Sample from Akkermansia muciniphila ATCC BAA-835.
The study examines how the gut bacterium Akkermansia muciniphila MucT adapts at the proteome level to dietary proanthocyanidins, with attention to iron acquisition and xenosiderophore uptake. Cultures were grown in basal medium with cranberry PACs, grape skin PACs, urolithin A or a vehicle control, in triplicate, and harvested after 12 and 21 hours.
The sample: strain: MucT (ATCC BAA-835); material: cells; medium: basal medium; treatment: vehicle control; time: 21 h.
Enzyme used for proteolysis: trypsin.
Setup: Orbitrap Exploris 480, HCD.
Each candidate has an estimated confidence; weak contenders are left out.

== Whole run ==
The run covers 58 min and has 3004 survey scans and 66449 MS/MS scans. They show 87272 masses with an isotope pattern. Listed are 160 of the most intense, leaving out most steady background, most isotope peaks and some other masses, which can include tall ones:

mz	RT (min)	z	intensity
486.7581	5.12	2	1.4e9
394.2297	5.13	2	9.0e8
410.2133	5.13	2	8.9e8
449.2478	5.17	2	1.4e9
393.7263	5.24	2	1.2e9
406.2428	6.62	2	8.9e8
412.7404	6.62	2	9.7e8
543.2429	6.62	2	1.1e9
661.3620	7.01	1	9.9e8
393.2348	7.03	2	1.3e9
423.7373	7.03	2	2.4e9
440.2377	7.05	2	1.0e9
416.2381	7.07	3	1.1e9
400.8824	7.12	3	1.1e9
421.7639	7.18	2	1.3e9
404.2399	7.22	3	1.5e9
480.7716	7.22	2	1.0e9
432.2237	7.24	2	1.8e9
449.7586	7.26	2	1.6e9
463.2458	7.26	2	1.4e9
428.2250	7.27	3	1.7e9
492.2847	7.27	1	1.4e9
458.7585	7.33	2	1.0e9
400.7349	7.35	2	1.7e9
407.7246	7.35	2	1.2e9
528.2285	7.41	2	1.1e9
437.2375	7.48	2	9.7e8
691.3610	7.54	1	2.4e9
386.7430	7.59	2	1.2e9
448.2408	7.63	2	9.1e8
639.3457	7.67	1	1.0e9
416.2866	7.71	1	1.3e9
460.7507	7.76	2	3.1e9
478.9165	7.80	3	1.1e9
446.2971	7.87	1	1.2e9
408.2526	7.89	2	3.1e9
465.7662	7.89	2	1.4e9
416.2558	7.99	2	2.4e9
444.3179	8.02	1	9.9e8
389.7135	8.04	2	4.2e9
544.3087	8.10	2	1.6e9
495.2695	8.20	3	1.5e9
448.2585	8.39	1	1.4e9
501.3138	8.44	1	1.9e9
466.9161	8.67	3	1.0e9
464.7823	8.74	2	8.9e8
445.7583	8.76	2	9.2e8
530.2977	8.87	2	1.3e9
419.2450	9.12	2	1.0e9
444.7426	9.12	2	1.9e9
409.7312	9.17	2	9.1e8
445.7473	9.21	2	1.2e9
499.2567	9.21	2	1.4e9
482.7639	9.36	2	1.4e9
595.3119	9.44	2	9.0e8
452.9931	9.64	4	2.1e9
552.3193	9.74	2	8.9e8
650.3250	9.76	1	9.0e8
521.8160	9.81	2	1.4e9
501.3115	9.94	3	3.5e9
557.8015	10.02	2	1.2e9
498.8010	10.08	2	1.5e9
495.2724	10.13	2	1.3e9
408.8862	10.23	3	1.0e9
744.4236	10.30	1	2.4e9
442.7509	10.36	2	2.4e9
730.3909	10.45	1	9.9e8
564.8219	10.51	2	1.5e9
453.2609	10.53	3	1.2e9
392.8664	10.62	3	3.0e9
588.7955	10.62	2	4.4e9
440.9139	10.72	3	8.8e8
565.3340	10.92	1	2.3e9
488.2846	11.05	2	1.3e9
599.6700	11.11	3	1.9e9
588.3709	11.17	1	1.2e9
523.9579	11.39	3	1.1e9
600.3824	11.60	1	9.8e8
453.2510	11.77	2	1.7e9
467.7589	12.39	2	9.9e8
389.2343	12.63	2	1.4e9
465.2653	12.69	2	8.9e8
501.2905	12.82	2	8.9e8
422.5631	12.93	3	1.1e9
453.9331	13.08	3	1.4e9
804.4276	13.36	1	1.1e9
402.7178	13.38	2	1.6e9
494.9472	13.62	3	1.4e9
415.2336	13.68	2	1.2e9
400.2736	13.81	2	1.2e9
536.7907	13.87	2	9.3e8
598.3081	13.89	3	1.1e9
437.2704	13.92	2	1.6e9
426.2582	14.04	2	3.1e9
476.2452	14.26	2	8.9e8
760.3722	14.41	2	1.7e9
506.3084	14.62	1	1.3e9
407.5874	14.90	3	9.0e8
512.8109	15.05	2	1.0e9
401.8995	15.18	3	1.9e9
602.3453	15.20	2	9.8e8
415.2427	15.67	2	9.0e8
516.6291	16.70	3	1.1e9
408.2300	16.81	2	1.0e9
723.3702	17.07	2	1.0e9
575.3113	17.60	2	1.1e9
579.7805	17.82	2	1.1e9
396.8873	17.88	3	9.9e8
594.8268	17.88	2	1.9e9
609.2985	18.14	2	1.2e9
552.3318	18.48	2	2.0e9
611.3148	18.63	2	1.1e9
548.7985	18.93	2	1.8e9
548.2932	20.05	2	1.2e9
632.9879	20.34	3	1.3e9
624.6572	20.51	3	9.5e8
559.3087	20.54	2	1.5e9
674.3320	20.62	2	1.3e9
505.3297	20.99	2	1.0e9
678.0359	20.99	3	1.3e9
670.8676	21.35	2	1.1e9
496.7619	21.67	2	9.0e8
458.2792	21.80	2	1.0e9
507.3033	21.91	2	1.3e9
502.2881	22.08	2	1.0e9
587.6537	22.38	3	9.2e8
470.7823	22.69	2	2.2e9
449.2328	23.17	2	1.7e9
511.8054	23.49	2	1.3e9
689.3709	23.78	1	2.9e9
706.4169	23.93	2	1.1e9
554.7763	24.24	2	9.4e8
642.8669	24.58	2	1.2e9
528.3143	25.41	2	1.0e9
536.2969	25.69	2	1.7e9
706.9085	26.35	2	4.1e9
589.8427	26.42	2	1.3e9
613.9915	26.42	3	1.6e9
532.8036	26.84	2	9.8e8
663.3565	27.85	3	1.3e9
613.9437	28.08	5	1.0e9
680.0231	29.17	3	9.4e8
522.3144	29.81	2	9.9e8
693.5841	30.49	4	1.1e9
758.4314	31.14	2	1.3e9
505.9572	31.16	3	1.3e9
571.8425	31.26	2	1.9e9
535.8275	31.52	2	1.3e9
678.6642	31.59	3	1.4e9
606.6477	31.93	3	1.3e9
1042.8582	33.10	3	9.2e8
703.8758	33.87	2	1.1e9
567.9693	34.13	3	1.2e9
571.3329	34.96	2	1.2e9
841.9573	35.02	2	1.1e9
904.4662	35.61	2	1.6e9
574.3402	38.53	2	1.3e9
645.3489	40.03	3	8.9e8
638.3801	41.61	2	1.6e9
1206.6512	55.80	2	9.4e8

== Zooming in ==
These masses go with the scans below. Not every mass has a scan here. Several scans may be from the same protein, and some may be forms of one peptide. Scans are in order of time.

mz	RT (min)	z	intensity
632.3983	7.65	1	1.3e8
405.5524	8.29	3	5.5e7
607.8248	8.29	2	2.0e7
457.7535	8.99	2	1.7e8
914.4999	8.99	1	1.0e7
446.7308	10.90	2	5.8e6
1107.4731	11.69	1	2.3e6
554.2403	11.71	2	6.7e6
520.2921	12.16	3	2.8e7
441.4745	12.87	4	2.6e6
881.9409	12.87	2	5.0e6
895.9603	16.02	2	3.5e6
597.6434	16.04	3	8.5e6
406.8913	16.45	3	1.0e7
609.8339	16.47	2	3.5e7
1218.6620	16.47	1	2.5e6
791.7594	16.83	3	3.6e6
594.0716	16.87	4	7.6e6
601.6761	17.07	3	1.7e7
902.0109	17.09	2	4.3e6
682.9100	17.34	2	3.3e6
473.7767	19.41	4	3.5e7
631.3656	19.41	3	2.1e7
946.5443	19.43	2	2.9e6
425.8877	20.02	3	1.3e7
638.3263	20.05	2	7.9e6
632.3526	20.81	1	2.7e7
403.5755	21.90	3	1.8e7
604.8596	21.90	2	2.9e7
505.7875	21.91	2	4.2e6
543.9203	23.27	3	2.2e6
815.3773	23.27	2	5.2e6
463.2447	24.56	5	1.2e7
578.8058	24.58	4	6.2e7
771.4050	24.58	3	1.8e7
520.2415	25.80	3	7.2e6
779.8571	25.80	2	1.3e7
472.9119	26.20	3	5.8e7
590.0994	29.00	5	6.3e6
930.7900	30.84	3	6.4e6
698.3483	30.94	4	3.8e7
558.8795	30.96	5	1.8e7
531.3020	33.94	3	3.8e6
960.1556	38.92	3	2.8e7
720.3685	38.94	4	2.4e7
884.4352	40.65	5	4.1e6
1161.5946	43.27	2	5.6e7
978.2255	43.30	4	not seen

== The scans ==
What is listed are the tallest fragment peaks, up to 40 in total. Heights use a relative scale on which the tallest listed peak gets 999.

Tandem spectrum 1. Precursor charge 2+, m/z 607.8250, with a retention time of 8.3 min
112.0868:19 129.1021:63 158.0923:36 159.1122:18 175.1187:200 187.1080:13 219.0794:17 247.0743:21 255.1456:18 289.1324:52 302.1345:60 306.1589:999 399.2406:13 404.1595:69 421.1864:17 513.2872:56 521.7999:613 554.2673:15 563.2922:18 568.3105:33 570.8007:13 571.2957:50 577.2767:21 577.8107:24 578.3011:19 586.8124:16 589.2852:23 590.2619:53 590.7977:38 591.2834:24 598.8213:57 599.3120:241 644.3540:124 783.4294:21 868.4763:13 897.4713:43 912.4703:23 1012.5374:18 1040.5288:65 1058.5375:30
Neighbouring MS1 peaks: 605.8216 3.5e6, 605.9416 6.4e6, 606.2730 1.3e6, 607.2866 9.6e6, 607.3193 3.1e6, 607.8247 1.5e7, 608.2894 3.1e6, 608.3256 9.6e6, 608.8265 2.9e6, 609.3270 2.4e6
Peak identities:
immonium R-NH3 112.0868
y1-NH3 158.0923
y1 175.1187
y8-NH3²⁺ 513.2872
y8²⁺ 521.7999
b5-NH3 554.2673
y9-NH3²⁺ 570.8007
b5 571.2957
prec-H2O²⁺ 598.8213
prec-NH3²⁺ 599.3120
y5 644.3540
y6-NH3 783.4294
y7-NH3 897.4713
b8 912.4703
a9 1012.5374
b9 1040.5288
Assignment: GDKNRPMLQR
Probability: 90%

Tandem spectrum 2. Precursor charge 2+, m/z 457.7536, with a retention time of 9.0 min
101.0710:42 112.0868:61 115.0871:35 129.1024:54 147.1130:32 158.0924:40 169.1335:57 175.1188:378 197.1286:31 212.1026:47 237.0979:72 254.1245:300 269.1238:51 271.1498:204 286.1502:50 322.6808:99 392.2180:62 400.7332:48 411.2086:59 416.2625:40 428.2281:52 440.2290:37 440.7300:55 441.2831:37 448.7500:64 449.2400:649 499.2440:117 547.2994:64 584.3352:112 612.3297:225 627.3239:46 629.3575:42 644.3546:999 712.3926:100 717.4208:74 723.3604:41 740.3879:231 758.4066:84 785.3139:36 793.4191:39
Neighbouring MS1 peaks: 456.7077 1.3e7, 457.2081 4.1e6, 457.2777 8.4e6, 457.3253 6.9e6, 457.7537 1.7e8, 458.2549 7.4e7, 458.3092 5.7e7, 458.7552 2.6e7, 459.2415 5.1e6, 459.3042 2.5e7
Relative to scan 1, the neutral mass is about 300.14 Da lighter. Recurring here: that scan's y1 and y5. Shifted by that mass: that scan's b5 to 271.1498 (b2 here), b8 to 612.3297 (b5 here), b9 to 740.3879 (b6 here).
Peak identities:
immonium Q 101.0710
immonium R-NH3 112.0868
y1-NH3 158.0924
y1 175.1188
b2-NH3 254.1245
b2 271.1498
y2-NH3 286.1502
y5²⁺ 322.6808
y6-NH3²⁺ 392.2180
y6²⁺ 400.7332
y3 416.2625
prec-H2O²⁺ 448.7500
prec-NH3²⁺ 449.2400
b4 499.2440
y4 547.2994
a5 584.3352
b5 612.3297
y5-NH3 627.3239
y5 644.3546
a6 712.3926
b6-NH3 723.3604
b6 740.3879
Assignment: NRPMLQR
Probability: 99%

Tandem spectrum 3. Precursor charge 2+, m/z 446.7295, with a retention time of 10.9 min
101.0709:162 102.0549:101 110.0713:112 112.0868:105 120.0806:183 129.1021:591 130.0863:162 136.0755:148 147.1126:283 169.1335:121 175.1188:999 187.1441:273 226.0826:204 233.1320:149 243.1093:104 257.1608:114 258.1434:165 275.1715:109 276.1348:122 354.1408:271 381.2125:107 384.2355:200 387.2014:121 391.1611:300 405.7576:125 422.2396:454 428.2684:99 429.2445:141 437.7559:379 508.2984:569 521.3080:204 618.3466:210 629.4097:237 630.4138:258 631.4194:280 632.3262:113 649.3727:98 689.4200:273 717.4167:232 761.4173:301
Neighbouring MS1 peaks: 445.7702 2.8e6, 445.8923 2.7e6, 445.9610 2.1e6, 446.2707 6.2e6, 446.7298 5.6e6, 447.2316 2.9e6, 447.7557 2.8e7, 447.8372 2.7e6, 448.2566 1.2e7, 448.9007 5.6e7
Peak identities:
immonium Q 101.0709
a1 102.0549
immonium F 120.0806
y1-H2O 129.1021
y1-NH3 130.0863
y1 147.1126
b2-H2O 226.0826
y2-H2O 257.1608
y2-NH3 258.1434
y2 275.1715
b3-H2O 354.1408
y3 422.2396
y4 521.3080
y5 649.3727
Assignment: ENQVFQK
Probability: 99%

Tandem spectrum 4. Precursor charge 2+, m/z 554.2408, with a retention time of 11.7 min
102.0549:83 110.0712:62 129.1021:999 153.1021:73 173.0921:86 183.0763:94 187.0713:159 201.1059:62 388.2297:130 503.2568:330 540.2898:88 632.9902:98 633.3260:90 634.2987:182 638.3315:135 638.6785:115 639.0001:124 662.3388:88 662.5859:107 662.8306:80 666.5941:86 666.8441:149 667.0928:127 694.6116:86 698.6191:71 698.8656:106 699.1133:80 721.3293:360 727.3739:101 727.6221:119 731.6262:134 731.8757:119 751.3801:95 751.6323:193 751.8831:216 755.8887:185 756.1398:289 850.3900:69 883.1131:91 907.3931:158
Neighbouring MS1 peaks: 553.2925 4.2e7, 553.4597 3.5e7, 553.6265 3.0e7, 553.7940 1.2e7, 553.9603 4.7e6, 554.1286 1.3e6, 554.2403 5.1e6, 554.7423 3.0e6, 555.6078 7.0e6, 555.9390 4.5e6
Peak identities:
a1 102.0549
a2 173.0921
b2-H2O 183.0763
y4 388.2297
y5 503.2568
y6 634.2987
y7 721.3293
y9 907.3931
Assignment: EAGESMN[+0.9840]GRGV
Probability: 99%

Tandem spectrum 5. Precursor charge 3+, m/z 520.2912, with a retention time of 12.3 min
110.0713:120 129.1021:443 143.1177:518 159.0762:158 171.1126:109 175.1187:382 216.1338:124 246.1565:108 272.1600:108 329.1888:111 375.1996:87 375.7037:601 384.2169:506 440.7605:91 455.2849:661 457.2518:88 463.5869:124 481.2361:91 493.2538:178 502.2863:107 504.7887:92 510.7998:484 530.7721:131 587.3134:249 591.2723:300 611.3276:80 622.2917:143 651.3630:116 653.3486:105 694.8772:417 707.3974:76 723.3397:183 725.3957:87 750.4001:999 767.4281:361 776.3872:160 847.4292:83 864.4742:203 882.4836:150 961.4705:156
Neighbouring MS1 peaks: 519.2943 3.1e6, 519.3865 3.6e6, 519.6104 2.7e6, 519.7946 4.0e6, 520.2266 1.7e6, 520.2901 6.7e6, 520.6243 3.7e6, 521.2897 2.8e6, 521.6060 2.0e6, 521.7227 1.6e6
Peak identities:
a2 143.1177
b2 171.1126
y1 175.1187
y2 246.1565
y3 375.1996
y13³⁺ 463.5869
y9²⁺ 481.2361
y10²⁺ 530.7721
y11²⁺ 587.3134
y5 591.2723
y12²⁺ 651.3630
y13²⁺ 694.8772
y7 776.3872
y8 847.4292
y9 961.4705
Assignment: GISKLVNAGKTDEAR
Probability: 99%

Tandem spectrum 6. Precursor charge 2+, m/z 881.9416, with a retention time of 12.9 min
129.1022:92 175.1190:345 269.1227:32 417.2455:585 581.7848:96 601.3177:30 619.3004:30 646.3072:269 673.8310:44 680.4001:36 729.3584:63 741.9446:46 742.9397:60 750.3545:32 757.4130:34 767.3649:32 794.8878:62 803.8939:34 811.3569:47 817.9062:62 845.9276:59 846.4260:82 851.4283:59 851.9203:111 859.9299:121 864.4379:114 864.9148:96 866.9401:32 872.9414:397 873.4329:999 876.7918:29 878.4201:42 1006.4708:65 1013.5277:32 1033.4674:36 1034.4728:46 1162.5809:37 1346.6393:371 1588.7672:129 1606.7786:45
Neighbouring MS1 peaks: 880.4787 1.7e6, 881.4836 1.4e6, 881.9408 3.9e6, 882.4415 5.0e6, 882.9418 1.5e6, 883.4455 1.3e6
Peak identities:
y1 175.1190
y3 417.2455
y9²⁺ 581.7848
b5 601.3177
y5 619.3004
y10²⁺ 646.3072
b11²⁺ 673.8310
y6 750.3545
b6 757.4130
y12²⁺ 767.3649
b13²⁺ 794.8878
y13²⁺ 817.9062
prec-H2O²⁺ 872.9414
prec-NH3²⁺ 873.4329
y7 878.4201
y8 1006.4708
b8 1013.5277
y9 1162.5809
b11 1346.6393
b13 1588.7672
Assignment: KTLEERQQMSDLER
Probability: 99%

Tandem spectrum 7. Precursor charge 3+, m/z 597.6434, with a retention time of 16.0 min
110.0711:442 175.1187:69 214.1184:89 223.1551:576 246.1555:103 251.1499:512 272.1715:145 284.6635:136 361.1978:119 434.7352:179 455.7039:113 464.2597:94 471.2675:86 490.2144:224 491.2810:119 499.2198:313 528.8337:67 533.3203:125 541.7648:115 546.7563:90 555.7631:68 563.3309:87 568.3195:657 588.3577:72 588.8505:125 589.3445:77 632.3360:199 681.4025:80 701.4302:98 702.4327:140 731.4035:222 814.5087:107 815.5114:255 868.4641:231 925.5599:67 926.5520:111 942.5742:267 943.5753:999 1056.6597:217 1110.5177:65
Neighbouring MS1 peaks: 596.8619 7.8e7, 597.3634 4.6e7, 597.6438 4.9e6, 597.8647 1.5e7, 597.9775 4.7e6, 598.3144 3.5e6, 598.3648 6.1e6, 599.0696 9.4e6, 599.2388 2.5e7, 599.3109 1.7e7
Peak identities:
immonium H 110.0711
y1 175.1187
y2 246.1555
y6²⁺ 284.6635
b8²⁺ 455.7039
y5 471.2675
b9-H2O²⁺ 490.2144
b9²⁺ 499.2198
b10-H2O²⁺ 546.7563
b10²⁺ 555.7631
y6 568.3195
y7 681.4025
b10 1110.5177
Assignment: TDEARHEASILPGPAAR
Probability: 90%

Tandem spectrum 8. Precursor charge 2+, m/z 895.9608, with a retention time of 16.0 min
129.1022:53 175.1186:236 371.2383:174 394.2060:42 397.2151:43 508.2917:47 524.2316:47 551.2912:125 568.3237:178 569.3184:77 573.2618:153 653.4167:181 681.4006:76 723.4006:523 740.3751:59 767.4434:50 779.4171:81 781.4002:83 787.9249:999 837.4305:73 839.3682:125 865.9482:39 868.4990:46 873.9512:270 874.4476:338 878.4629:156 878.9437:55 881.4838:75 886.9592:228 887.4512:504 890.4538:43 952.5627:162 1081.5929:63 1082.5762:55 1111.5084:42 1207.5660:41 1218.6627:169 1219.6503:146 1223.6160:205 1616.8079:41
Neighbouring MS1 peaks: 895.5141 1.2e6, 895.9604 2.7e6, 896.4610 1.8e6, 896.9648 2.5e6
The same neutral mass as scan 7, in a different charge state and at about the same time. The peaks in common include scan 7's y1, y6 and y7.
Peak identities:
y1 175.1186
y4-NH3 397.2151
y6-NH3 551.2912
y6 568.3237
b5 573.2618
y7 681.4006
y14²⁺ 723.4006
y15-NH3²⁺ 779.4171
y15²⁺ 787.9249
b7 839.3682
prec-H2O²⁺ 886.9592
prec-NH3²⁺ 887.4512
y10 952.5627
y11 1081.5929
y12 1218.6627
b11 1223.6160
b16 1616.8079
Assignment: TDEARHEASILPGPAAR
Probability: 99%

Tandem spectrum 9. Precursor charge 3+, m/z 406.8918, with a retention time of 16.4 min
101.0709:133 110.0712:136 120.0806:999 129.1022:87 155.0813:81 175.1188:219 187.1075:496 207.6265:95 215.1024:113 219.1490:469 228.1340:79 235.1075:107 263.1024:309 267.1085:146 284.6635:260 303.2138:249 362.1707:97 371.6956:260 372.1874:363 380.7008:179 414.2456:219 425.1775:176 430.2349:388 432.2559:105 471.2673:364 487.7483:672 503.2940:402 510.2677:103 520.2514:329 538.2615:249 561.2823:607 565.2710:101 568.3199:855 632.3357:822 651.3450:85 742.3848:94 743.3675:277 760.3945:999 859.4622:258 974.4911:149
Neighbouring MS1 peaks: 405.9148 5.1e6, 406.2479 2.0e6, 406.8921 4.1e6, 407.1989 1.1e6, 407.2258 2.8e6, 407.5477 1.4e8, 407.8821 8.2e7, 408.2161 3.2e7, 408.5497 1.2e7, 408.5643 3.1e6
Against scan 8, the neutral mass is about 572.25 Da lighter. Shared peaks include that scan's y1 and y6. Moved by the same mass: that scan's b7 to 267.1085 (b2 here).
Peak identities:
immonium H 110.0712
y1 175.1188
y4²⁺ 207.6265
b2 267.1085
y6²⁺ 284.6635
y4 414.2456
b4 425.1775
y9-H2O²⁺ 432.2559
y5 471.2673
a5 510.2677
b5-H2O 520.2514
b5 538.2615
y6 568.3199
b6 651.3450
Assignment: HEASILPGPAAR
Probability: 99%
Further peaks fit a co-eluting peptide: VFDVQEAEKR/3 at m/z 407.55, with y2 303.2138, b3 362.1707, y4 503.2940, y5 632.3357, y6 760.3945, y7 859.4622, y8 974.4911

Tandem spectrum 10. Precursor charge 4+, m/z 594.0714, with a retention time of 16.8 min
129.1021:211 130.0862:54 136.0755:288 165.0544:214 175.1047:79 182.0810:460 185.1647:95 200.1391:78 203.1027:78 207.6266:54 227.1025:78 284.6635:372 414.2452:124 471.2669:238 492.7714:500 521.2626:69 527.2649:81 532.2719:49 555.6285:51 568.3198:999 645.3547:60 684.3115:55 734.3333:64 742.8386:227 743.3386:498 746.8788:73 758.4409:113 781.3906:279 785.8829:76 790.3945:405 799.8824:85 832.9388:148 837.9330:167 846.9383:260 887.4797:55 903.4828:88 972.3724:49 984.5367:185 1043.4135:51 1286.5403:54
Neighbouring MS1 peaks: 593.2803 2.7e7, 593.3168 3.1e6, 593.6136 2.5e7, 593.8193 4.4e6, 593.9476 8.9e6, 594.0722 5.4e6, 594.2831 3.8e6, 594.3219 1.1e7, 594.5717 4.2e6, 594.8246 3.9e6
Compared with scan 7, the neutral mass is about 582.35 Da heavier. The peaks in common include that scan's y5, y6 and y6²⁺. Moved by the same mass, divided by the ion's charge: that scan's b8²⁺ to 746.8788 (b14²⁺ here), b9²⁺ to 790.3945 (b15²⁺ here), b10²⁺ to 846.9383 (b16²⁺ here).
Peak identities:
a2 185.1647
y4²⁺ 207.6266
y6²⁺ 284.6635
y4 414.2452
y5 471.2669
b15³⁺ 527.2649
y6 568.3198
b14²⁺ 746.8788
b15-H2O²⁺ 781.3906
b15²⁺ 790.3945
b16-H2O²⁺ 837.9330
b16²⁺ 846.9383
b17²⁺ 903.4828
Assignment: LVNAGKTDEARHEASILPGPAAR
Probability: 90%

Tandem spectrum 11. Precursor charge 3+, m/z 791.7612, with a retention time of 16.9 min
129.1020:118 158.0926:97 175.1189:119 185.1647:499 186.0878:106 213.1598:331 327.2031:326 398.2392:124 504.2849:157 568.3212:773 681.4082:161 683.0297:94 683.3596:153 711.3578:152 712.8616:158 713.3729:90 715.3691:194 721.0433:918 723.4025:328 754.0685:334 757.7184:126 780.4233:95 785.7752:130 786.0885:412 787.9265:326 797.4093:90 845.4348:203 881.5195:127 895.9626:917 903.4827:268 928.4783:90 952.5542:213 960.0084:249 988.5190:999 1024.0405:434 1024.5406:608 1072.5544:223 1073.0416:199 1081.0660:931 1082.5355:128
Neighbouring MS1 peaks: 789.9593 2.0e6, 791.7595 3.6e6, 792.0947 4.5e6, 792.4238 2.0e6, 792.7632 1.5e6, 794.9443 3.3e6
Compared with scan 7, this peptide measures about 582.35 Da heavier. Shared peaks include that scan's y1, y6 and y7.
Peak identities:
y1-NH3 158.0926
y1 175.1189
a2 185.1647
NA internal 186.0878
b2 213.1598
b3 327.2031
b4 398.2392
y6 568.3212
y7 681.4082
y20³⁺ 683.0297
y20³⁺+i 683.3596
b13²⁺ 711.3578
y21³⁺ 721.0433
y14²⁺ 723.4025
y22³⁺ 754.0685
prec-NH3³⁺ 786.0885
y15²⁺ 787.9265
y16²⁺ 845.4348
y9 881.5195
y17²⁺ 895.9626
b17²⁺ 903.4827
b9 928.4783
y10 952.5542
y18²⁺ 960.0084
y19²⁺ 988.5190
y20²⁺ 1024.0405
y20²⁺+i 1024.5406
y21-NH3²⁺ 1072.5544
y21²⁺ 1081.0660
Assignment: LVNAGKTDEARHEASILPGPAAR
Probability: 99%

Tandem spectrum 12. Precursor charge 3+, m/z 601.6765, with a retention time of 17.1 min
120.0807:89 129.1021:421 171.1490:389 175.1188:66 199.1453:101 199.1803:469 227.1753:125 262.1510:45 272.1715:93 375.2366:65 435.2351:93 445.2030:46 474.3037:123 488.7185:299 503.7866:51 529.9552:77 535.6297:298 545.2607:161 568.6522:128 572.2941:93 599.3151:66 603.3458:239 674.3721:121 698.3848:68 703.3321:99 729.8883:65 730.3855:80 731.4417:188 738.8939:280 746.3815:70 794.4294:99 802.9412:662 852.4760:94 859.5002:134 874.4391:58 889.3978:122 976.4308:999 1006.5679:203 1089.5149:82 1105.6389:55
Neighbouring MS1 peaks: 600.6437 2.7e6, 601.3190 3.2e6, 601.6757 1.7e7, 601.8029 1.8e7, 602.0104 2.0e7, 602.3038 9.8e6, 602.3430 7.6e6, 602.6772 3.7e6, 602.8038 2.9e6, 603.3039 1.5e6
Peak identities:
immonium F 120.0807
a2 171.1490
y1 175.1188
b2 199.1453
y2 262.1510
y3 375.2366
y4 474.3037
y8²⁺ 503.7866
y13³⁺ 535.6297
y14³⁺ 568.6522
y5 603.3458
y11²⁺ 674.3721
b6 698.3848
y12-H2O²⁺ 729.8883
y12-NH3²⁺ 730.3855
y6 731.4417
y12²⁺ 738.8939
y13-NH3²⁺ 794.4294
y13²⁺ 802.9412
y14²⁺ 852.4760
y7 859.5002
y8 1006.5679
y9 1105.6389
Assignment: VVKENQVFQKEVISR
Probability: 99%
Further peaks fit a co-eluting peptide: IISGEMHYPR/2 at m/z 601.80, with b2 227.1753, y2 272.1715, y3 435.2351, y4 572.2941, y5 703.3321, y7 889.3978, y8 976.4308, y9 1089.5149

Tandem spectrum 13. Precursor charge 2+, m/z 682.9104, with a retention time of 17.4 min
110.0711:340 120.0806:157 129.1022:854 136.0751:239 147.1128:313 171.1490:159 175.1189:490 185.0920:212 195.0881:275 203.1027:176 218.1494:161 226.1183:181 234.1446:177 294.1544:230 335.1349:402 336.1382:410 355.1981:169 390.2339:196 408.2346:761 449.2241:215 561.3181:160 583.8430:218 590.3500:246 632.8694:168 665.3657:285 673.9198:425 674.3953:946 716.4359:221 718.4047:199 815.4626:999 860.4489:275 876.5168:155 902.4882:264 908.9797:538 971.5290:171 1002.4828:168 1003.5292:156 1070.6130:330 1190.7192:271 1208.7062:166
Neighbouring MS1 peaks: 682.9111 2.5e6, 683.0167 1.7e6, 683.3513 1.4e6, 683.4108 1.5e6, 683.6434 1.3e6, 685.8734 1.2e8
Peak identities:
immonium H 110.0711
a2 171.1490
y1 175.1189
b4-H2O 355.1981
y11²⁺ 583.8430
prec-NH3²⁺ 674.3953
y8-NH3 876.5168
b12 1190.7192
Assignment: VVSSVLAHAGLRR
Probability: 60%

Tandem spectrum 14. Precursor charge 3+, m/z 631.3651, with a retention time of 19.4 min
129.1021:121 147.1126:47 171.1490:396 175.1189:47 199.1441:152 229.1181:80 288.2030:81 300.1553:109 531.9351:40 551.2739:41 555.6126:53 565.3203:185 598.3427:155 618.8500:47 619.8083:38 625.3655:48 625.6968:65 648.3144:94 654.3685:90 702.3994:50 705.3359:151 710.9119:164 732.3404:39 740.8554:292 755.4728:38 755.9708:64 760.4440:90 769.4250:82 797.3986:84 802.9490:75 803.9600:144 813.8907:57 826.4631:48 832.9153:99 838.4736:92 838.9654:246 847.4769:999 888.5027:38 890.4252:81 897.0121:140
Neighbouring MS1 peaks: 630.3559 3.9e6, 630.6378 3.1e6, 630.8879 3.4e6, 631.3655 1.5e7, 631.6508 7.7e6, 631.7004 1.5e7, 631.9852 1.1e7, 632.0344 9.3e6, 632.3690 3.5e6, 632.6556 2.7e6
Peak identities:
a2 171.1490
y1 175.1189
b2 199.1441
y2 288.2030
y15³⁺ 565.3203
y16³⁺ 598.3427
y10²⁺ 618.8500
prec-H2O³⁺ 625.3655
prec-NH3³⁺ 625.6968
y11²⁺ 654.3685
y12²⁺ 710.9119
y13²⁺ 760.4440
b15²⁺ 802.9490
y14²⁺ 803.9600
y15-H2O²⁺ 838.4736
y15-NH3²⁺ 838.9654
y15²⁺ 847.4769
y16-NH3²⁺ 888.5027
y16²⁺ 897.0121
Assignment: VVSSVLAHAGLRREELR
Probability: 99%

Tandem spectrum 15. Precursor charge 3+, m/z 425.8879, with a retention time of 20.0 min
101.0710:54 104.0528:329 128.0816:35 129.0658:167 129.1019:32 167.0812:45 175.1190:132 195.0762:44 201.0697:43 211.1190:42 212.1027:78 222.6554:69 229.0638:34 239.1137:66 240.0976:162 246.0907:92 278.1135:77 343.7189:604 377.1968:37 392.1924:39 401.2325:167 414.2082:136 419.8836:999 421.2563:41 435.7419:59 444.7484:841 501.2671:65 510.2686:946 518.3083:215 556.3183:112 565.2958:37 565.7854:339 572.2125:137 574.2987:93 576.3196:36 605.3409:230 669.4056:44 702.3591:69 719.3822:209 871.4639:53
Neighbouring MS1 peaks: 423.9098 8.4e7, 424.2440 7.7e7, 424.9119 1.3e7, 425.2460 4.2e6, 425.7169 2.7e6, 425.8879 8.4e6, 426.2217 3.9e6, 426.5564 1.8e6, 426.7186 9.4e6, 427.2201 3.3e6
Peak identities:
a1 101.0710
immonium M 104.0528
y1 175.1190
y3²⁺ 222.6554
b2-H2O 239.1137
b2-NH3 240.0976
y5²⁺ 343.7189
y6²⁺ 401.2325
prec-H2O³⁺ 419.8836
y7-H2O²⁺ 435.7419
y7²⁺ 444.7484
y8-H2O²⁺ 501.2671
y8²⁺ 510.2686
y4-NH3 556.3183
y9-H2O²⁺ 565.2958
y9-NH3²⁺ 565.7854
b5-H2O 572.2125
y9²⁺ 574.2987
y5-NH3 669.4056
y7-NH3 871.4639
Assignment: QQMSDLERLR
Probability: 99%
Further peaks fit a co-eluting peptide: MNSPFVR/2 at m/z 425.72, with b2 246.0907, y3 421.2563, y4 518.3083, y5 605.3409, y6 719.3822

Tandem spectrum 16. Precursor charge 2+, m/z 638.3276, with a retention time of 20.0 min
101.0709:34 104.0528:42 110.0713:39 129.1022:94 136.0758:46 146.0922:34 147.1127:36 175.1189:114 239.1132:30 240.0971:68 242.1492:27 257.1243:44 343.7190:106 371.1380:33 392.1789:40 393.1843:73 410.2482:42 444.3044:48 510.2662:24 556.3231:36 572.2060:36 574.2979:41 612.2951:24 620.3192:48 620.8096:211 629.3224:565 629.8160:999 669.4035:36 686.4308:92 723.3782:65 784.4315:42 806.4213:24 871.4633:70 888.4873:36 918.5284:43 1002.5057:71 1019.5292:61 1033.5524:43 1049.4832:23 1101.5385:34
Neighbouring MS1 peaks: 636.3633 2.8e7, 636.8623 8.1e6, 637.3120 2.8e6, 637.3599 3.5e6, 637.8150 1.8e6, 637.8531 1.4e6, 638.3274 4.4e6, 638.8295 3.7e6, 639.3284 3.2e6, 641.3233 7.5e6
The same neutral mass as scan 15, in a different charge state and at about the same time. The peaks in common include that scan's y1, y5²⁺, y8²⁺ and y9²⁺.
Peak identities:
a1 101.0709
immonium M 104.0528
y1 175.1189
b2-H2O 239.1132
b2-NH3 240.0971
b2 257.1243
y5²⁺ 343.7190
b3-NH3 371.1380
y3 444.3044
y8²⁺ 510.2662
y4-NH3 556.3231
y9²⁺ 574.2979
prec-H2O²⁺ 629.3224
prec-NH3²⁺ 629.8160
y5-NH3 669.4035
y5 686.4308
y6-NH3 784.4315
y7-NH3 871.4633
y7 888.4873
y8-NH3 1002.5057
y8 1019.5292
b9 1101.5385
Assignment: QQMSDLERLR
Probability: 99%

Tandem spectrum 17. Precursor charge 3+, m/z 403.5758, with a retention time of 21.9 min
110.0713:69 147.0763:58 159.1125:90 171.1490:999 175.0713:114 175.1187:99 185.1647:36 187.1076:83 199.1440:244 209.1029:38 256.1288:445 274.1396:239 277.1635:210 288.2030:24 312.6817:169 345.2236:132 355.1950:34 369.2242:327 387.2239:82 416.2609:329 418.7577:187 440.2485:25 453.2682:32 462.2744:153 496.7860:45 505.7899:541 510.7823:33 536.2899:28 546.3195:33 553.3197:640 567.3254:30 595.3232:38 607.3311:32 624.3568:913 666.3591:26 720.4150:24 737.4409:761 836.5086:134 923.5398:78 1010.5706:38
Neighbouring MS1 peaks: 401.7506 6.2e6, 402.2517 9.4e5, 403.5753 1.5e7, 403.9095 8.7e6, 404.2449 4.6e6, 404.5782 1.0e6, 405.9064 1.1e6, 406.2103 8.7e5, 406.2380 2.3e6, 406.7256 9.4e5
Against scan 14, the neutral mass is about 683.37 Da lighter. Recurring here: that scan's b2, y1 and y2. Moved by the same mass, divided by the ion's charge: that scan's y10²⁺ to 277.1635 (y5²⁺ here), y11²⁺ to 312.6817 (y6²⁺ here), y12²⁺ to 369.2242 (y7²⁺ here), y13²⁺ to 418.7577 (y8²⁺ here), y14²⁺ to 462.2744 (y9²⁺ here).
Peak identities:
immonium H 110.0713
SS-CO internal 147.0763
VS-CO internal 159.1125
a2 171.1490
SS internal 175.0713
y1 175.1187
VS internal 187.1076
b2 199.1440
AH internal 209.1029
VSS-H2O internal 256.1288
VSS internal 274.1396
y5²⁺ 277.1635
y2 288.2030
y6²⁺ 312.6817
y3 345.2236
b4-H2O 355.1950
y7²⁺ 369.2242
SSVL internal 387.2239
y4 416.2609
y8²⁺ 418.7577
y9-H2O²⁺ 453.2682
y9²⁺ 462.2744
y10-H2O²⁺ 496.7860
y10²⁺ 505.7899
y5-NH3 536.2899
y11-H2O²⁺ 546.3195
y5 553.3197
y6-NH3 607.3311
y6 624.3568
y7-NH3 720.4150
y7 737.4409
y8 836.5086
y9 923.5398
y10 1010.5706
Assignment: VVSSVLAHAGLR
Probability: 99%

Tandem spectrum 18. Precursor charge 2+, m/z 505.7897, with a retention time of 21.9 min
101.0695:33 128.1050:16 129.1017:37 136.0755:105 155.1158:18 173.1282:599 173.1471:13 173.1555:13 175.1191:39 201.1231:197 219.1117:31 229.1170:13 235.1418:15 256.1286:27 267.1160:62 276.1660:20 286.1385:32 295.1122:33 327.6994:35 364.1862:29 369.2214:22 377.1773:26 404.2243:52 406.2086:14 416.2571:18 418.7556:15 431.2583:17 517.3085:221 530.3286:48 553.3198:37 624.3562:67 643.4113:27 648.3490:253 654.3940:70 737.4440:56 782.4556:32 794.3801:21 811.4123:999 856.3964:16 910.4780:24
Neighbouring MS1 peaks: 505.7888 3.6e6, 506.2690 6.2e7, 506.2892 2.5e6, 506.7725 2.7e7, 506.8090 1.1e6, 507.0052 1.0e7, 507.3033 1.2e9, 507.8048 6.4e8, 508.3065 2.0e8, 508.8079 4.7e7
Compared with scan 17, this peptide measures about 198.14 Da lighter. The two peak together, so the shorter may have broken off the longer in the ion source. Shared peaks include scan 17's y1, y4, y5, y6, y7, y7²⁺ and y8²⁺.
Peak identities:
y1 175.1191
b3-H2O 256.1286
y7²⁺ 369.2214
y4 416.2571
y8²⁺ 418.7556
y5 553.3198
y6 624.3562
b7-H2O 648.3490
y7 737.4440
Assignment: SSVLAHAGLR
Probability: 99%

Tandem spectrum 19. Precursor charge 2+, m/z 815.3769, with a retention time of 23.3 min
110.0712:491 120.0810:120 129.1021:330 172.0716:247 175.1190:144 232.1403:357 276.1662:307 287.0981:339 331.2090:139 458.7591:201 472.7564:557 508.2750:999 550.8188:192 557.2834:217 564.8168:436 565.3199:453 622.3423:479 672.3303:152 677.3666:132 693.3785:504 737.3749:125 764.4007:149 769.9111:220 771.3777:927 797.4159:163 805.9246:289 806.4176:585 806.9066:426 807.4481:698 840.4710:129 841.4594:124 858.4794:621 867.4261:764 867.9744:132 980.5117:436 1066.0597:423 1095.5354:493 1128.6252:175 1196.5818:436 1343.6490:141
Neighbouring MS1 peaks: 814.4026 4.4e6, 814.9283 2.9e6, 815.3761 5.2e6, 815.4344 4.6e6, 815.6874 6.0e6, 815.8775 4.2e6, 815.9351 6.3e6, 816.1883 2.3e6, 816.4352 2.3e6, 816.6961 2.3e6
Peak identities:
immonium H 110.0712
immonium F 120.0810
b2 172.0716
y1 175.1190
y2 232.1403
b3 287.0981
y3 331.2090
y5 565.3199
y6 622.3423
y12²⁺ 672.3303
y7 693.3785
y8 867.4261
y9 980.5117
y10 1095.5354
y11 1196.5818
y12 1343.6490
Assignment: NGDFTDLC[+71.0371]AGPHVGR
Probability: 90%

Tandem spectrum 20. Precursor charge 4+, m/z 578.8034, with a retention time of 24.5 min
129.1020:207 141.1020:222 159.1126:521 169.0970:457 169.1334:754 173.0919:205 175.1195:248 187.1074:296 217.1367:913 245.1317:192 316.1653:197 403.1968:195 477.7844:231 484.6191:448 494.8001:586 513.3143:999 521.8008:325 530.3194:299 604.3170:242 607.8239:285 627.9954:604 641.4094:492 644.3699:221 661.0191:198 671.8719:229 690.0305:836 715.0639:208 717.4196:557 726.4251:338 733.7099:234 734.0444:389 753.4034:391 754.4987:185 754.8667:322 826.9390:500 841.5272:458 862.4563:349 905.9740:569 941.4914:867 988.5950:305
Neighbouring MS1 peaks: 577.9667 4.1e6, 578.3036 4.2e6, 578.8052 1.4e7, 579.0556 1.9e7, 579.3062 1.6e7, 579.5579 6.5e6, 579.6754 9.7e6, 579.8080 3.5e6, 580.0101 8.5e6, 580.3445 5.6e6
Peak identities:
SV-CO internal 159.1126
SV-H2O internal 169.0970
y1 175.1195
SV internal 187.1074
a2 217.1367
b2 245.1317
y8²⁺ 521.8008
y15³⁺ 604.3170
y10²⁺ 607.8239
y16³⁺ 627.9954
y17³⁺ 661.0191
y11²⁺ 671.8719
y18³⁺ 690.0305
y19³⁺ 733.7099
y19³⁺+i 734.0444
y12²⁺ 753.4034
y13²⁺ 826.9390
y14²⁺ 862.4563
y15²⁺ 905.9740
y16²⁺ 941.4914
Assignment: IMSVASAFYKGDKNRPMLQR
Probability: 98%

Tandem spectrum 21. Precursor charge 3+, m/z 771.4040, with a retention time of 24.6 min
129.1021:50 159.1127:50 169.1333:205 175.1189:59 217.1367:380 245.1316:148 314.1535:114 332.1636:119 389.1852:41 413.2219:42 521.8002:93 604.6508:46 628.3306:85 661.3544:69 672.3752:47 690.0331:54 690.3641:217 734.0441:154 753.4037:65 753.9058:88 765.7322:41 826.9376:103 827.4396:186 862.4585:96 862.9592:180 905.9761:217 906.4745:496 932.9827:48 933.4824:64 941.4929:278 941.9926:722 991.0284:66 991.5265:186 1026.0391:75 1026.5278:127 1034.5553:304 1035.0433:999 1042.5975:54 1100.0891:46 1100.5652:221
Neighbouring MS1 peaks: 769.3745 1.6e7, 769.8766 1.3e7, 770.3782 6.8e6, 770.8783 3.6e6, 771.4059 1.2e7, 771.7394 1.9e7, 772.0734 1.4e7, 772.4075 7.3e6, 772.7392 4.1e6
Same neutral mass as scan 20, at another charge and at about the same time. Recurring here: that scan's y1, y8²⁺, y12²⁺, y13²⁺, y14²⁺, y15²⁺, y16²⁺ and y18³⁺.
Peak identities:
y1 175.1189
a2 217.1367
b2 245.1316
b3-H2O 314.1535
b3 332.1636
MSVA internal 389.1852
b4-H2O 413.2219
y8²⁺ 521.8002
y18³⁺ 690.0331
y12²⁺ 753.4037
y12²⁺+i 753.9058
prec-NH3³⁺ 765.7322
y13²⁺ 826.9376
y13²⁺+i 827.4396
y14²⁺ 862.4585
y14²⁺+i 862.9592
y15²⁺ 905.9761
y16-NH3²⁺ 932.9827
y16-NH3²⁺+i 933.4824
y16²⁺ 941.4929
y17²⁺ 991.0284
y18-NH3²⁺ 1026.0391
y8 1042.5975
Assignment: IMSVASAFYKGDKNRPMLQR
Probability: 90%

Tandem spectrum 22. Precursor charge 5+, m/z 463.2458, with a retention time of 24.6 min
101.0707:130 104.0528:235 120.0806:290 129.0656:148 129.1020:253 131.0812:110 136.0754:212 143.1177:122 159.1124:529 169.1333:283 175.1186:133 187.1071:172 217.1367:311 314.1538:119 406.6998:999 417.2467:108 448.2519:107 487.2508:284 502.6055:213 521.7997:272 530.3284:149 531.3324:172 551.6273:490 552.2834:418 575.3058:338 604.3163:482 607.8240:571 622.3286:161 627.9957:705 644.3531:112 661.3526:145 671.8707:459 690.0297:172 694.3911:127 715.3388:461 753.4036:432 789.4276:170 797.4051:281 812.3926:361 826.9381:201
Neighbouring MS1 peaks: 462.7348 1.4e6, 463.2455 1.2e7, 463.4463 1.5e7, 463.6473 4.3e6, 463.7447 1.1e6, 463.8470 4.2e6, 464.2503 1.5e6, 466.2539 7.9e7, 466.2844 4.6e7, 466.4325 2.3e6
Same neutral mass as scan 21, at another charge and at about the same time. The peaks in common include that scan's y1, y8²⁺, y12²⁺, y13²⁺ and y18³⁺.
Peak identities:
immonium Q 101.0707
immonium M 104.0528
immonium F 120.0806
immonium Y 136.0754
SV-CO internal 159.1124
y1 175.1186
SV internal 187.1071
a2 217.1367
b3-H2O 314.1538
y11³⁺ 448.2519
y12³⁺ 502.6055
y8²⁺ 521.7997
y13³⁺ 551.6273
y14³⁺ 575.3058
y15³⁺ 604.3163
y10²⁺ 607.8240
y16³⁺ 627.9957
y5 644.3531
y11²⁺ 671.8707
y18³⁺ 690.0297
y12²⁺ 753.4036
y13²⁺ 826.9381
Assignment: IMSVASAFYKGDKNRPMLQR
Probability: 99%

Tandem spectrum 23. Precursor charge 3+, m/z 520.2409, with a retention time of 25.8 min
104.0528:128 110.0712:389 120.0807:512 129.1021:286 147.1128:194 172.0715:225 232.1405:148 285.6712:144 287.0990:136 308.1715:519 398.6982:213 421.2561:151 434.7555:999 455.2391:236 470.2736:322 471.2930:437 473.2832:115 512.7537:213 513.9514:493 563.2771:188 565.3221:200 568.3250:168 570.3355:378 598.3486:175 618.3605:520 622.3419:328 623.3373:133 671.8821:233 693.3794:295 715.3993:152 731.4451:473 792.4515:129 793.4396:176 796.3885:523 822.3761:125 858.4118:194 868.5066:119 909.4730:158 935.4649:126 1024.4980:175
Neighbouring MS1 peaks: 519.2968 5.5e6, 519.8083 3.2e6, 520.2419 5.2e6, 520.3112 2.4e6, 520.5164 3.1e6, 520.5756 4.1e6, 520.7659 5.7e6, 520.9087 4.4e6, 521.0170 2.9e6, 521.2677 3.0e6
Against scan 19, this peptide measures about 71.04 Da lighter. Shared peaks include that scan's b2, b3, y2, y5, y6 and y7. Shifted by that mass: that scan's y8 to 796.3885, y9 to 909.4730, y10 to 1024.4980.
Peak identities:
immonium H 110.0712
immonium F 120.0807
b2 172.0715
y2 232.1405
b3 287.0990
y8²⁺ 398.6982
y9²⁺ 455.2391
y10²⁺ 512.7537
y11²⁺ 563.2771
y5 565.3221
y6 622.3419
y7 693.3794
y8 796.3885
y9 909.4730
y10 1024.4980
Assignment: NGDFTDLCAGPHVGR
Probability: 99%

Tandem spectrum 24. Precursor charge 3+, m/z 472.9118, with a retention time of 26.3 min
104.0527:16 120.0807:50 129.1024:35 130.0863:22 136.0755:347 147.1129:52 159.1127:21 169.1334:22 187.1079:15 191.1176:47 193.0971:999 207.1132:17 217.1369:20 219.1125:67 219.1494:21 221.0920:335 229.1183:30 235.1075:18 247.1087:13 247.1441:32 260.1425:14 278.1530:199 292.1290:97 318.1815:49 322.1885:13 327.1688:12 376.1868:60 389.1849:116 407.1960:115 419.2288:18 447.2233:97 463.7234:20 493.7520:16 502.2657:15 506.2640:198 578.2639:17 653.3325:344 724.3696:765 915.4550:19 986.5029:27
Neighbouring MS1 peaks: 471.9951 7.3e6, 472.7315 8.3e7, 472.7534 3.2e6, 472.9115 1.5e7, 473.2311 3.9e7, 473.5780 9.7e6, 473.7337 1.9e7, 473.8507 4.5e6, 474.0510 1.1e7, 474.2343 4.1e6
Peak identities:
immonium M 104.0527
immonium F 120.0807
y1-H2O 129.1024
y1-NH3 130.0863
immonium Y 136.0755
y1 147.1129
a2 217.1369
y9²⁺ 493.7520
b5 502.2657
y8 915.4550
y9 986.5029
Assignment: IMSVASAFYKGDK
Probability: 90%
Further peaks fit a co-eluting peptide: GYAFVEMK/2 at m/z 472.73, with b2 221.0920, y2 278.1530, b3 292.1290, y3 407.1960, y4 506.2640, y5 653.3325, y6 724.3696

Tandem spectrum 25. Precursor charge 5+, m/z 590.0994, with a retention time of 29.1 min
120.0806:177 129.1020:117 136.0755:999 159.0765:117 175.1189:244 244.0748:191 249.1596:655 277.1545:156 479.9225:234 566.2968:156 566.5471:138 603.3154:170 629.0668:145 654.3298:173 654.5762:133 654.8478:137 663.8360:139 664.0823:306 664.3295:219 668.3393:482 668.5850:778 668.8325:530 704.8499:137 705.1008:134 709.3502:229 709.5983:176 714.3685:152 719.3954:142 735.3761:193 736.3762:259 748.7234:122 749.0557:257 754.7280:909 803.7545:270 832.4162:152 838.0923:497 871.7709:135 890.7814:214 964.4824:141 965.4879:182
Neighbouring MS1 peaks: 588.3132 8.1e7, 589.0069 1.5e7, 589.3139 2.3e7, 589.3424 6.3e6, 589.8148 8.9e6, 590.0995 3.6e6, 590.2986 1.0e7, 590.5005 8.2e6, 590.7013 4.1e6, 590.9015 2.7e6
Peak identities:
immonium F 120.0806
immonium Y 136.0755
GT internal 159.0765
y1 175.1189
a2 249.1596
b2 277.1545
y11³⁺ 479.9225
y10²⁺ 654.8478
y11²⁺ 719.3954
y18³⁺ 754.7280
y19³⁺ 803.7545
y20³⁺ 838.0923
y21³⁺ 871.7709
y22³⁺ 890.7814
Assignment: IYGTCFPNRTQLDEHLERLEEARR
Probability: 90%

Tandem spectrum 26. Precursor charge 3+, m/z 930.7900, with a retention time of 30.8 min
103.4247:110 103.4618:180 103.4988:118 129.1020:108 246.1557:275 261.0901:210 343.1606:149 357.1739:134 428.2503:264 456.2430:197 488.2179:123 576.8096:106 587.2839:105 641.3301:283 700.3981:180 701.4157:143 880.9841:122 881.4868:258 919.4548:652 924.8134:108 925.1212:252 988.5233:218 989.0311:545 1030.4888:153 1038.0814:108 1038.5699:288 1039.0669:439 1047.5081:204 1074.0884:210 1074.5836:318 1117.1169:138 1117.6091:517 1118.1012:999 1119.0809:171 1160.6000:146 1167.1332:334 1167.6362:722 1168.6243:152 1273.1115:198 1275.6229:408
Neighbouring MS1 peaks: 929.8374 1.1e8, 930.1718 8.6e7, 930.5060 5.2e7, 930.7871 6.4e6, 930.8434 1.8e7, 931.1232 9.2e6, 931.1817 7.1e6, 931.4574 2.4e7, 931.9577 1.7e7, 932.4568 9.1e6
Peak identities:
y2 246.1557
y9²⁺ 576.8096
y10²⁺ 641.3301
prec-NH3³⁺ 925.1212
b21²⁺ 1273.1115
Assignment: IYGTCFPNRTQLDEHLERLEEAR
Probability: 60%

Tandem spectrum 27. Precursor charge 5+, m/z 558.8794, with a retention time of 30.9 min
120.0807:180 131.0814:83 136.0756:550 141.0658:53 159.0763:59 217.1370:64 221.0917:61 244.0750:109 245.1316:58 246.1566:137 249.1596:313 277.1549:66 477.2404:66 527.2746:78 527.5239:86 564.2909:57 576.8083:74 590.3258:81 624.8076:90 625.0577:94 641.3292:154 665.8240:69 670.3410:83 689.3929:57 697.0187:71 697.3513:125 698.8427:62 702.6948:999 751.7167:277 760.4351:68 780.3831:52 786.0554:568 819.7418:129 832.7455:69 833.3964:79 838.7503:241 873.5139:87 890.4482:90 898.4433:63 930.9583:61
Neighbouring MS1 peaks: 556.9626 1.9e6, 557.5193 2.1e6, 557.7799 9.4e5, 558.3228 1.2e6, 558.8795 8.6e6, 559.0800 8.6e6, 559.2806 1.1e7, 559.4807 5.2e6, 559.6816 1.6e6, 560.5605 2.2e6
Against scan 25, the neutral mass is about 156.10 Da lighter. The peaks in common include scan 25's b2. Moved by the same mass, divided by the ion's charge: scan 25's y10²⁺ to 576.8083 (y9²⁺ here), y18³⁺ to 702.6948 (y17³⁺ here), y19³⁺ to 751.7167 (y18³⁺ here), y20³⁺ to 786.0554 (y19³⁺ here), y21³⁺ to 819.7418 (y20³⁺ here).
Peak identities:
immonium F 120.0807
GT-CO internal 131.0814
immonium Y 136.0756
GT-H2O internal 141.0658
GT internal 159.0763
YG internal 221.0917
y2 246.1566
a2 249.1596
b2 277.1549
y9²⁺ 576.8083
y10²⁺ 641.3292
y16³⁺ 670.3410
y11²⁺ 698.8427
y17³⁺ 702.6948
y18³⁺ 751.7167
y19³⁺ 786.0554
y20³⁺ 819.7418
y21³⁺ 838.7503
Assignment: IYGTCFPNRTQLDEHLERLEEAR
Probability: 90%
Further peaks fit a co-eluting peptide: MIIAVLGSASR/2 at m/z 559.32, with b2 245.1316, y5 477.2404, y6 590.3258, y7 689.3929, y8 760.4351, y9 873.5139

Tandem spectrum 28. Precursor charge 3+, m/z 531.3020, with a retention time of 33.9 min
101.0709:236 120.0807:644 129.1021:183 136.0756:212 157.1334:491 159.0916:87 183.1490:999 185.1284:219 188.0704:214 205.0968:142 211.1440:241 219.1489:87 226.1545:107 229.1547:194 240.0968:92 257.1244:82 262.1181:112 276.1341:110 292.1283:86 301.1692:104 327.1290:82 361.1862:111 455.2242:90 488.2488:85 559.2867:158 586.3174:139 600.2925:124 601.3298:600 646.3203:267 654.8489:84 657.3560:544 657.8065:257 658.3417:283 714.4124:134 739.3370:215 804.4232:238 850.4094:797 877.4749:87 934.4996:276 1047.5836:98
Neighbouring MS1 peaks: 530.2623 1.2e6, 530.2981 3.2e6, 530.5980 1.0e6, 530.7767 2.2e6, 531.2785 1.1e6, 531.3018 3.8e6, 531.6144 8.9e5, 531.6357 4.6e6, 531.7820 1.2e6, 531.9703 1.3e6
Peak identities:
immonium F 120.0807
y1-H2O 129.1021
immonium Y 136.0756
a2 157.1334
b2 185.1284
y6²⁺ 301.1692
PGGD internal 327.1290
VFN internal 361.1862
PGGDK internal 455.2242
y6 601.3298
y12²⁺ 654.8489
y7 714.4124
y8 877.4749
y9 934.4996
y10 1047.5836
Assignment: AIVFNLGYLPGGDKK
Probability: 99%

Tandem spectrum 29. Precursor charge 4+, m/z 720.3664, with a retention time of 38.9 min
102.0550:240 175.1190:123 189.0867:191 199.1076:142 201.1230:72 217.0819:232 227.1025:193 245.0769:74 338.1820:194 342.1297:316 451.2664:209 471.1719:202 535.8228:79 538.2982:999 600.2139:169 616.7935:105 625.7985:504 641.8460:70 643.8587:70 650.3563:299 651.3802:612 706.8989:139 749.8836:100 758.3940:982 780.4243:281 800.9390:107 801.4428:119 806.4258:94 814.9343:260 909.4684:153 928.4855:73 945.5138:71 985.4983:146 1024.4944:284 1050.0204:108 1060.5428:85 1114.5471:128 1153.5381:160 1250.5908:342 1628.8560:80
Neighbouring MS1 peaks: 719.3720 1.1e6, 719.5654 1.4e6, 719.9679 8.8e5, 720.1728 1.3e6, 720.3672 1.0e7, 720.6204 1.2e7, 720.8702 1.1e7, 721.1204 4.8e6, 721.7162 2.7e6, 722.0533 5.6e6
Peak identities:
immonium E 102.0550
y1 175.1190
a2 189.0867
EP-CO internal 199.1076
IS internal 201.1230
b2 217.0819
EP internal 227.1025
ED internal 245.0769
y2 338.1820
PED internal 342.1297
y3 451.2664
PEDE internal 471.1719
y4 538.2982
PEDEE internal 600.2139
y10-H2O²⁺ 616.7935
y10²⁺ 625.7985
b11²⁺ 643.8587
y5 651.3802
b13-NH3²⁺ 749.8836
b13²⁺ 758.3940
y6 780.4243
b14-NH3²⁺ 806.4258
b14²⁺ 814.9343
y7 909.4684
b8-NH3 928.4855
b8 945.5138
b17²⁺ 985.4983
y8 1024.4944
b18²⁺ 1050.0204
b9 1060.5428
b19²⁺ 1114.5471
y9 1153.5381
y10 1250.5908
b14 1628.8560
Assignment: SEPSRFKIDLLNDIPEDEEISLYR
Probability: 99%

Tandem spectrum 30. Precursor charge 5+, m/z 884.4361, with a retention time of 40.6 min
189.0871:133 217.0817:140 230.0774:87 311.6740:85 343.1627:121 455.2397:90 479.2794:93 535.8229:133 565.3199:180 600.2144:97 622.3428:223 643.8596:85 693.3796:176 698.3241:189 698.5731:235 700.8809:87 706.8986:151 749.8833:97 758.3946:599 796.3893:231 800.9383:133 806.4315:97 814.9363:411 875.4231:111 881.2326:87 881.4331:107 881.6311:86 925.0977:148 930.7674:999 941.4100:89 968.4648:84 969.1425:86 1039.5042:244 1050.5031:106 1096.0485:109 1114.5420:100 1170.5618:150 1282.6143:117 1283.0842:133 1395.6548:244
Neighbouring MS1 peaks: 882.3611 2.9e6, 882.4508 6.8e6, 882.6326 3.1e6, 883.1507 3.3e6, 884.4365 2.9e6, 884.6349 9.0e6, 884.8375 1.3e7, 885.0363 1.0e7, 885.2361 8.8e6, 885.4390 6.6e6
Against scan 29, the neutral mass is about 1539.71 Da heavier. The peaks in common include scan 29's b2, b11²⁺, b13²⁺, b14²⁺ and b19²⁺. Shifted by that mass, divided by the ion's charge: that scan's y10²⁺ to 1395.6548 (y25²⁺ here).
Peak identities:
a2 189.0871
b2 217.0817
ND internal 230.0774
y6²⁺ 311.6740
LND internal 343.1627
y9²⁺ 455.2397
y5 565.3199
PEDEE internal 600.2144
y6 622.3428
b11²⁺ 643.8596
y7 693.3796
b12²⁺ 700.8809
b13-NH3²⁺ 749.8833
b13²⁺ 758.3946
y8 796.3893
b14-NH3²⁺ 806.4315
b14²⁺ 814.9363
y25³⁺ 930.7674
y26³⁺ 968.4648
y19²⁺ 1039.5042
y20²⁺ 1096.0485
b19²⁺ 1114.5420
b30³⁺ 1170.5618
y25²⁺ 1395.6548
Assignment: SEPSRFKIDLLNDIPEDEEISLYRNGDFTDLCAGPHVGR
Probability: 90%

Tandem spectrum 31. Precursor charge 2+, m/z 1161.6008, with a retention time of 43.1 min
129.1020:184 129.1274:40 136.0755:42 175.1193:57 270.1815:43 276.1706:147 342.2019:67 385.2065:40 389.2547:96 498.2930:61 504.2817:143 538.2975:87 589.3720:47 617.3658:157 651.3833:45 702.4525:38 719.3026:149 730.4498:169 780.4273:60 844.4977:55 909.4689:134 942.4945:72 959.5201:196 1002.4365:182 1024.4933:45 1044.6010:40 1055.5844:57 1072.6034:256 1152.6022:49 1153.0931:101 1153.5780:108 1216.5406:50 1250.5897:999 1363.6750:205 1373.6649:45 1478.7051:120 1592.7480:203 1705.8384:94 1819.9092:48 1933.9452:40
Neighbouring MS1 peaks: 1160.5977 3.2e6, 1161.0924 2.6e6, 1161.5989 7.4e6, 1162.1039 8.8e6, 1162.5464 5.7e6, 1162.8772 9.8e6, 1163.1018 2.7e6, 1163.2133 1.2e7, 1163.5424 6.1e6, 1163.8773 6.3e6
Against scan 29, this peptide measures about 556.25 Da lighter. Shared peaks include that scan's y1, y4, y5, y6, y7, y8 and y10. Moved by the same mass: scan 29's b8 to 389.2547 (b3 here), b9 to 504.2817 (b4 here), b14 to 1072.6034 (b9 here).
Peak identities:
immonium Y 136.0755
y1 175.1193
b2 276.1706
IDL internal 342.2019
b3 389.2547
b4 504.2817
y4 538.2975
a5 589.3720
b5 617.3658
y5 651.3833
a6 702.4525
b6 730.4498
y6 780.4273
b7 844.4977
y7 909.4689
b8-NH3 942.4945
b8 959.5201
y8 1024.4933
b9-NH3 1055.5844
b9 1072.6034
prec-H2O²⁺ 1152.6022
prec-NH3²⁺ 1153.0931
y10 1250.5897
y11 1363.6750
y12 1478.7051
y13 1592.7480
y14 1705.8384
y16 1933.9452
Assignment: FKIDLLNDIPEDEEISLYR
Probability: 99%

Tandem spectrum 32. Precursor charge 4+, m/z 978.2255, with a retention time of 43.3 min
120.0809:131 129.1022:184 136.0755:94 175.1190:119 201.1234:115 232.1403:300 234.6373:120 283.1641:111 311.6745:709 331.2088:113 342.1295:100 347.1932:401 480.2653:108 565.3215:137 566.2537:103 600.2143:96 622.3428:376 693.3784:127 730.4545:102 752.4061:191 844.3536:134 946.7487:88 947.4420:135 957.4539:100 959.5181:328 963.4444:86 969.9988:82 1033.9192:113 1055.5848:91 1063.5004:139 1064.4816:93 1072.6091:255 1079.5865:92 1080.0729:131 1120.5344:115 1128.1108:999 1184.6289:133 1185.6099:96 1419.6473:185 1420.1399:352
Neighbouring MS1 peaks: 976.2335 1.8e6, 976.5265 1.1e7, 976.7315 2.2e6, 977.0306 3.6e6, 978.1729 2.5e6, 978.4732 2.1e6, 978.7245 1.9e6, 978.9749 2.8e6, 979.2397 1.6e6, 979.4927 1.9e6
Peak identities:
immonium F 120.0809
immonium Y 136.0755
y1 175.1190
IS internal 201.1234
y2 232.1403
y4²⁺ 234.6373
y5²⁺ 283.1641
y6²⁺ 311.6745
y3 331.2088
PED internal 342.1295
y7²⁺ 347.1932
b8²⁺ 480.2653
y5 565.3215
PEDEE internal 600.2143
y6 622.3428
y7 693.3784
b6 730.4545
y9 957.4539
b8 959.5181
b9-NH3 1055.5848
y19²⁺ 1063.5004
b9 1072.6091
y25²⁺ 1419.6473
y25²⁺+i 1420.1399
Assignment: FKIDLLNDIPEDEEISLYRNGDFTDLC[+47.9847]AGPHVGR
Probability: 40%

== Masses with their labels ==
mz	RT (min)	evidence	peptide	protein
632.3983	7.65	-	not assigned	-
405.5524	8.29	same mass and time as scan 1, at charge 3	GDKNRPMLQR	thrS
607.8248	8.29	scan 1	GDKNRPMLQR	thrS
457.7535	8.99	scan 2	NRPMLQR	thrS
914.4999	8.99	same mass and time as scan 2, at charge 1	NRPMLQR	thrS
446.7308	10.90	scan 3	ENQVFQK	thrS
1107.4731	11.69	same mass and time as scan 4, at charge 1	EAGESMN[+0.9840]GRGV	MotA/TolQ/ExbB proton channel (B2UMS3)
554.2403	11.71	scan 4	EAGESMN[+0.9840]GRGV	MotA/TolQ/ExbB proton channel (B2UMS3)
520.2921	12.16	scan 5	GISKLVNAGKTDEAR	MotA/TolQ/ExbB proton channel (B2UMS3)
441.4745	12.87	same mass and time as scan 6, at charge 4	KTLEERQQMSDLER	thrS
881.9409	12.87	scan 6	KTLEERQQMSDLER	thrS
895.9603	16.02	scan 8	TDEARHEASILPGPAAR	MotA/TolQ/ExbB proton channel (B2UMS3)
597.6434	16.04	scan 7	TDEARHEASILPGPAAR	MotA/TolQ/ExbB proton channel (B2UMS3)
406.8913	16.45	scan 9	HEASILPGPAAR	MotA/TolQ/ExbB proton channel (B2UMS3)
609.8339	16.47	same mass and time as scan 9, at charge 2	HEASILPGPAAR	MotA/TolQ/ExbB proton channel (B2UMS3)
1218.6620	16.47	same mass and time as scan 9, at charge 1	HEASILPGPAAR	MotA/TolQ/ExbB proton channel (B2UMS3)
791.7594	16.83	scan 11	LVNAGKTDEARHEASILPGPAAR	MotA/TolQ/ExbB proton channel (B2UMS3)
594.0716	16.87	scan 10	LVNAGKTDEARHEASILPGPAAR	MotA/TolQ/ExbB proton channel (B2UMS3)
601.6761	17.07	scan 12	VVKENQVFQKEVISR	thrS
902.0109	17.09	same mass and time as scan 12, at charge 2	VVKENQVFQKEVISR	thrS
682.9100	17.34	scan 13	VVSSVLAHAGLRR (uncertain)	MotA/TolQ/ExbB proton channel (B2UMS3), if the peptide is right
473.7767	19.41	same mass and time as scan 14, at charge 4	VVSSVLAHAGLRREELR	MotA/TolQ/ExbB proton channel (B2UMS3)
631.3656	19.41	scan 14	VVSSVLAHAGLRREELR	MotA/TolQ/ExbB proton channel (B2UMS3)
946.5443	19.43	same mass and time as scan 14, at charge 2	VVSSVLAHAGLRREELR	MotA/TolQ/ExbB proton channel (B2UMS3)
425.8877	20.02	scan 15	QQMSDLERLR	thrS
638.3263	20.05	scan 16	QQMSDLERLR	thrS
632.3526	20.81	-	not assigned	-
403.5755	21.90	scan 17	VVSSVLAHAGLR	MotA/TolQ/ExbB proton channel (B2UMS3)
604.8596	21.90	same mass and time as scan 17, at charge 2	VVSSVLAHAGLR	MotA/TolQ/ExbB proton channel (B2UMS3)
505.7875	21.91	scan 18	SSVLAHAGLR	MotA/TolQ/ExbB proton channel (B2UMS3)
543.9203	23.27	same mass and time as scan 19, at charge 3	NGDFTDLC[+71.0371]AGPHVGR	thrS
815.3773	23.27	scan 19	NGDFTDLC[+71.0371]AGPHVGR	thrS
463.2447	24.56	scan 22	IMSVASAFYKGDKNRPMLQR	thrS
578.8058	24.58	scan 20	IMSVASAFYKGDKNRPMLQR	thrS
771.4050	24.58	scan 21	IMSVASAFYKGDKNRPMLQR	thrS
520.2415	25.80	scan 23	NGDFTDLCAGPHVGR	thrS
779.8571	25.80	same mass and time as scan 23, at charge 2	NGDFTDLCAGPHVGR	thrS
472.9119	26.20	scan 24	IMSVASAFYKGDK	thrS
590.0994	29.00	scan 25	IYGTCFPNRTQLDEHLERLEEARR	thrS
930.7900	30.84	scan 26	IYGTCFPNRTQLDEHLERLEEAR (uncertain)	thrS, if the peptide is right
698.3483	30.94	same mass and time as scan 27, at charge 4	IYGTCFPNRTQLDEHLERLEEAR	thrS
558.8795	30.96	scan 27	IYGTCFPNRTQLDEHLERLEEAR	thrS
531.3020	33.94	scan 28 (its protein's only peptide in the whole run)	AIVFNLGYLPGGDKK	Putative rRNA methylase (B2UQQ7) (rests on one peptide)
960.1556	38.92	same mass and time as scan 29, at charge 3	SEPSRFKIDLLNDIPEDEEISLYR	thrS
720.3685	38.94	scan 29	SEPSRFKIDLLNDIPEDEEISLYR	thrS
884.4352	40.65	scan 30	SEPSRFKIDLLNDIPEDEEISLYRNGDFTDLCAGPHVGR	thrS
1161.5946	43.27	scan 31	FKIDLLNDIPEDEEISLYR	thrS
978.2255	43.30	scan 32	FKIDLLNDIPEDEEISLYRNGDFTDLC[+47.9847]AGPHVGR (only a guess)	thrS, if the peptide is right

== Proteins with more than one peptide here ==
- Scans 1, 2, 3, 6, 12, 15, 16, 19, 20, 21, 22, 23, 24, 25, 27, 29, 30 and 31: 14 peptides of Threonine--tRNA ligase (thrS, B2UMJ4). These scans cover residues 8-23, 78-92, 111-149 and 158-201 of its 630 residues. Scans 26 and 32 may belong here too.
- Scans 4, 5, 7, 8, 9, 10, 11, 14, 17 and 18: 8 peptides of MotA/TolQ/ExbB proton channel (Amuc_0287, B2UMS3). These scans cover residues 46-89 and 206-216 of its 216 residues. Scan 13 may belong here too.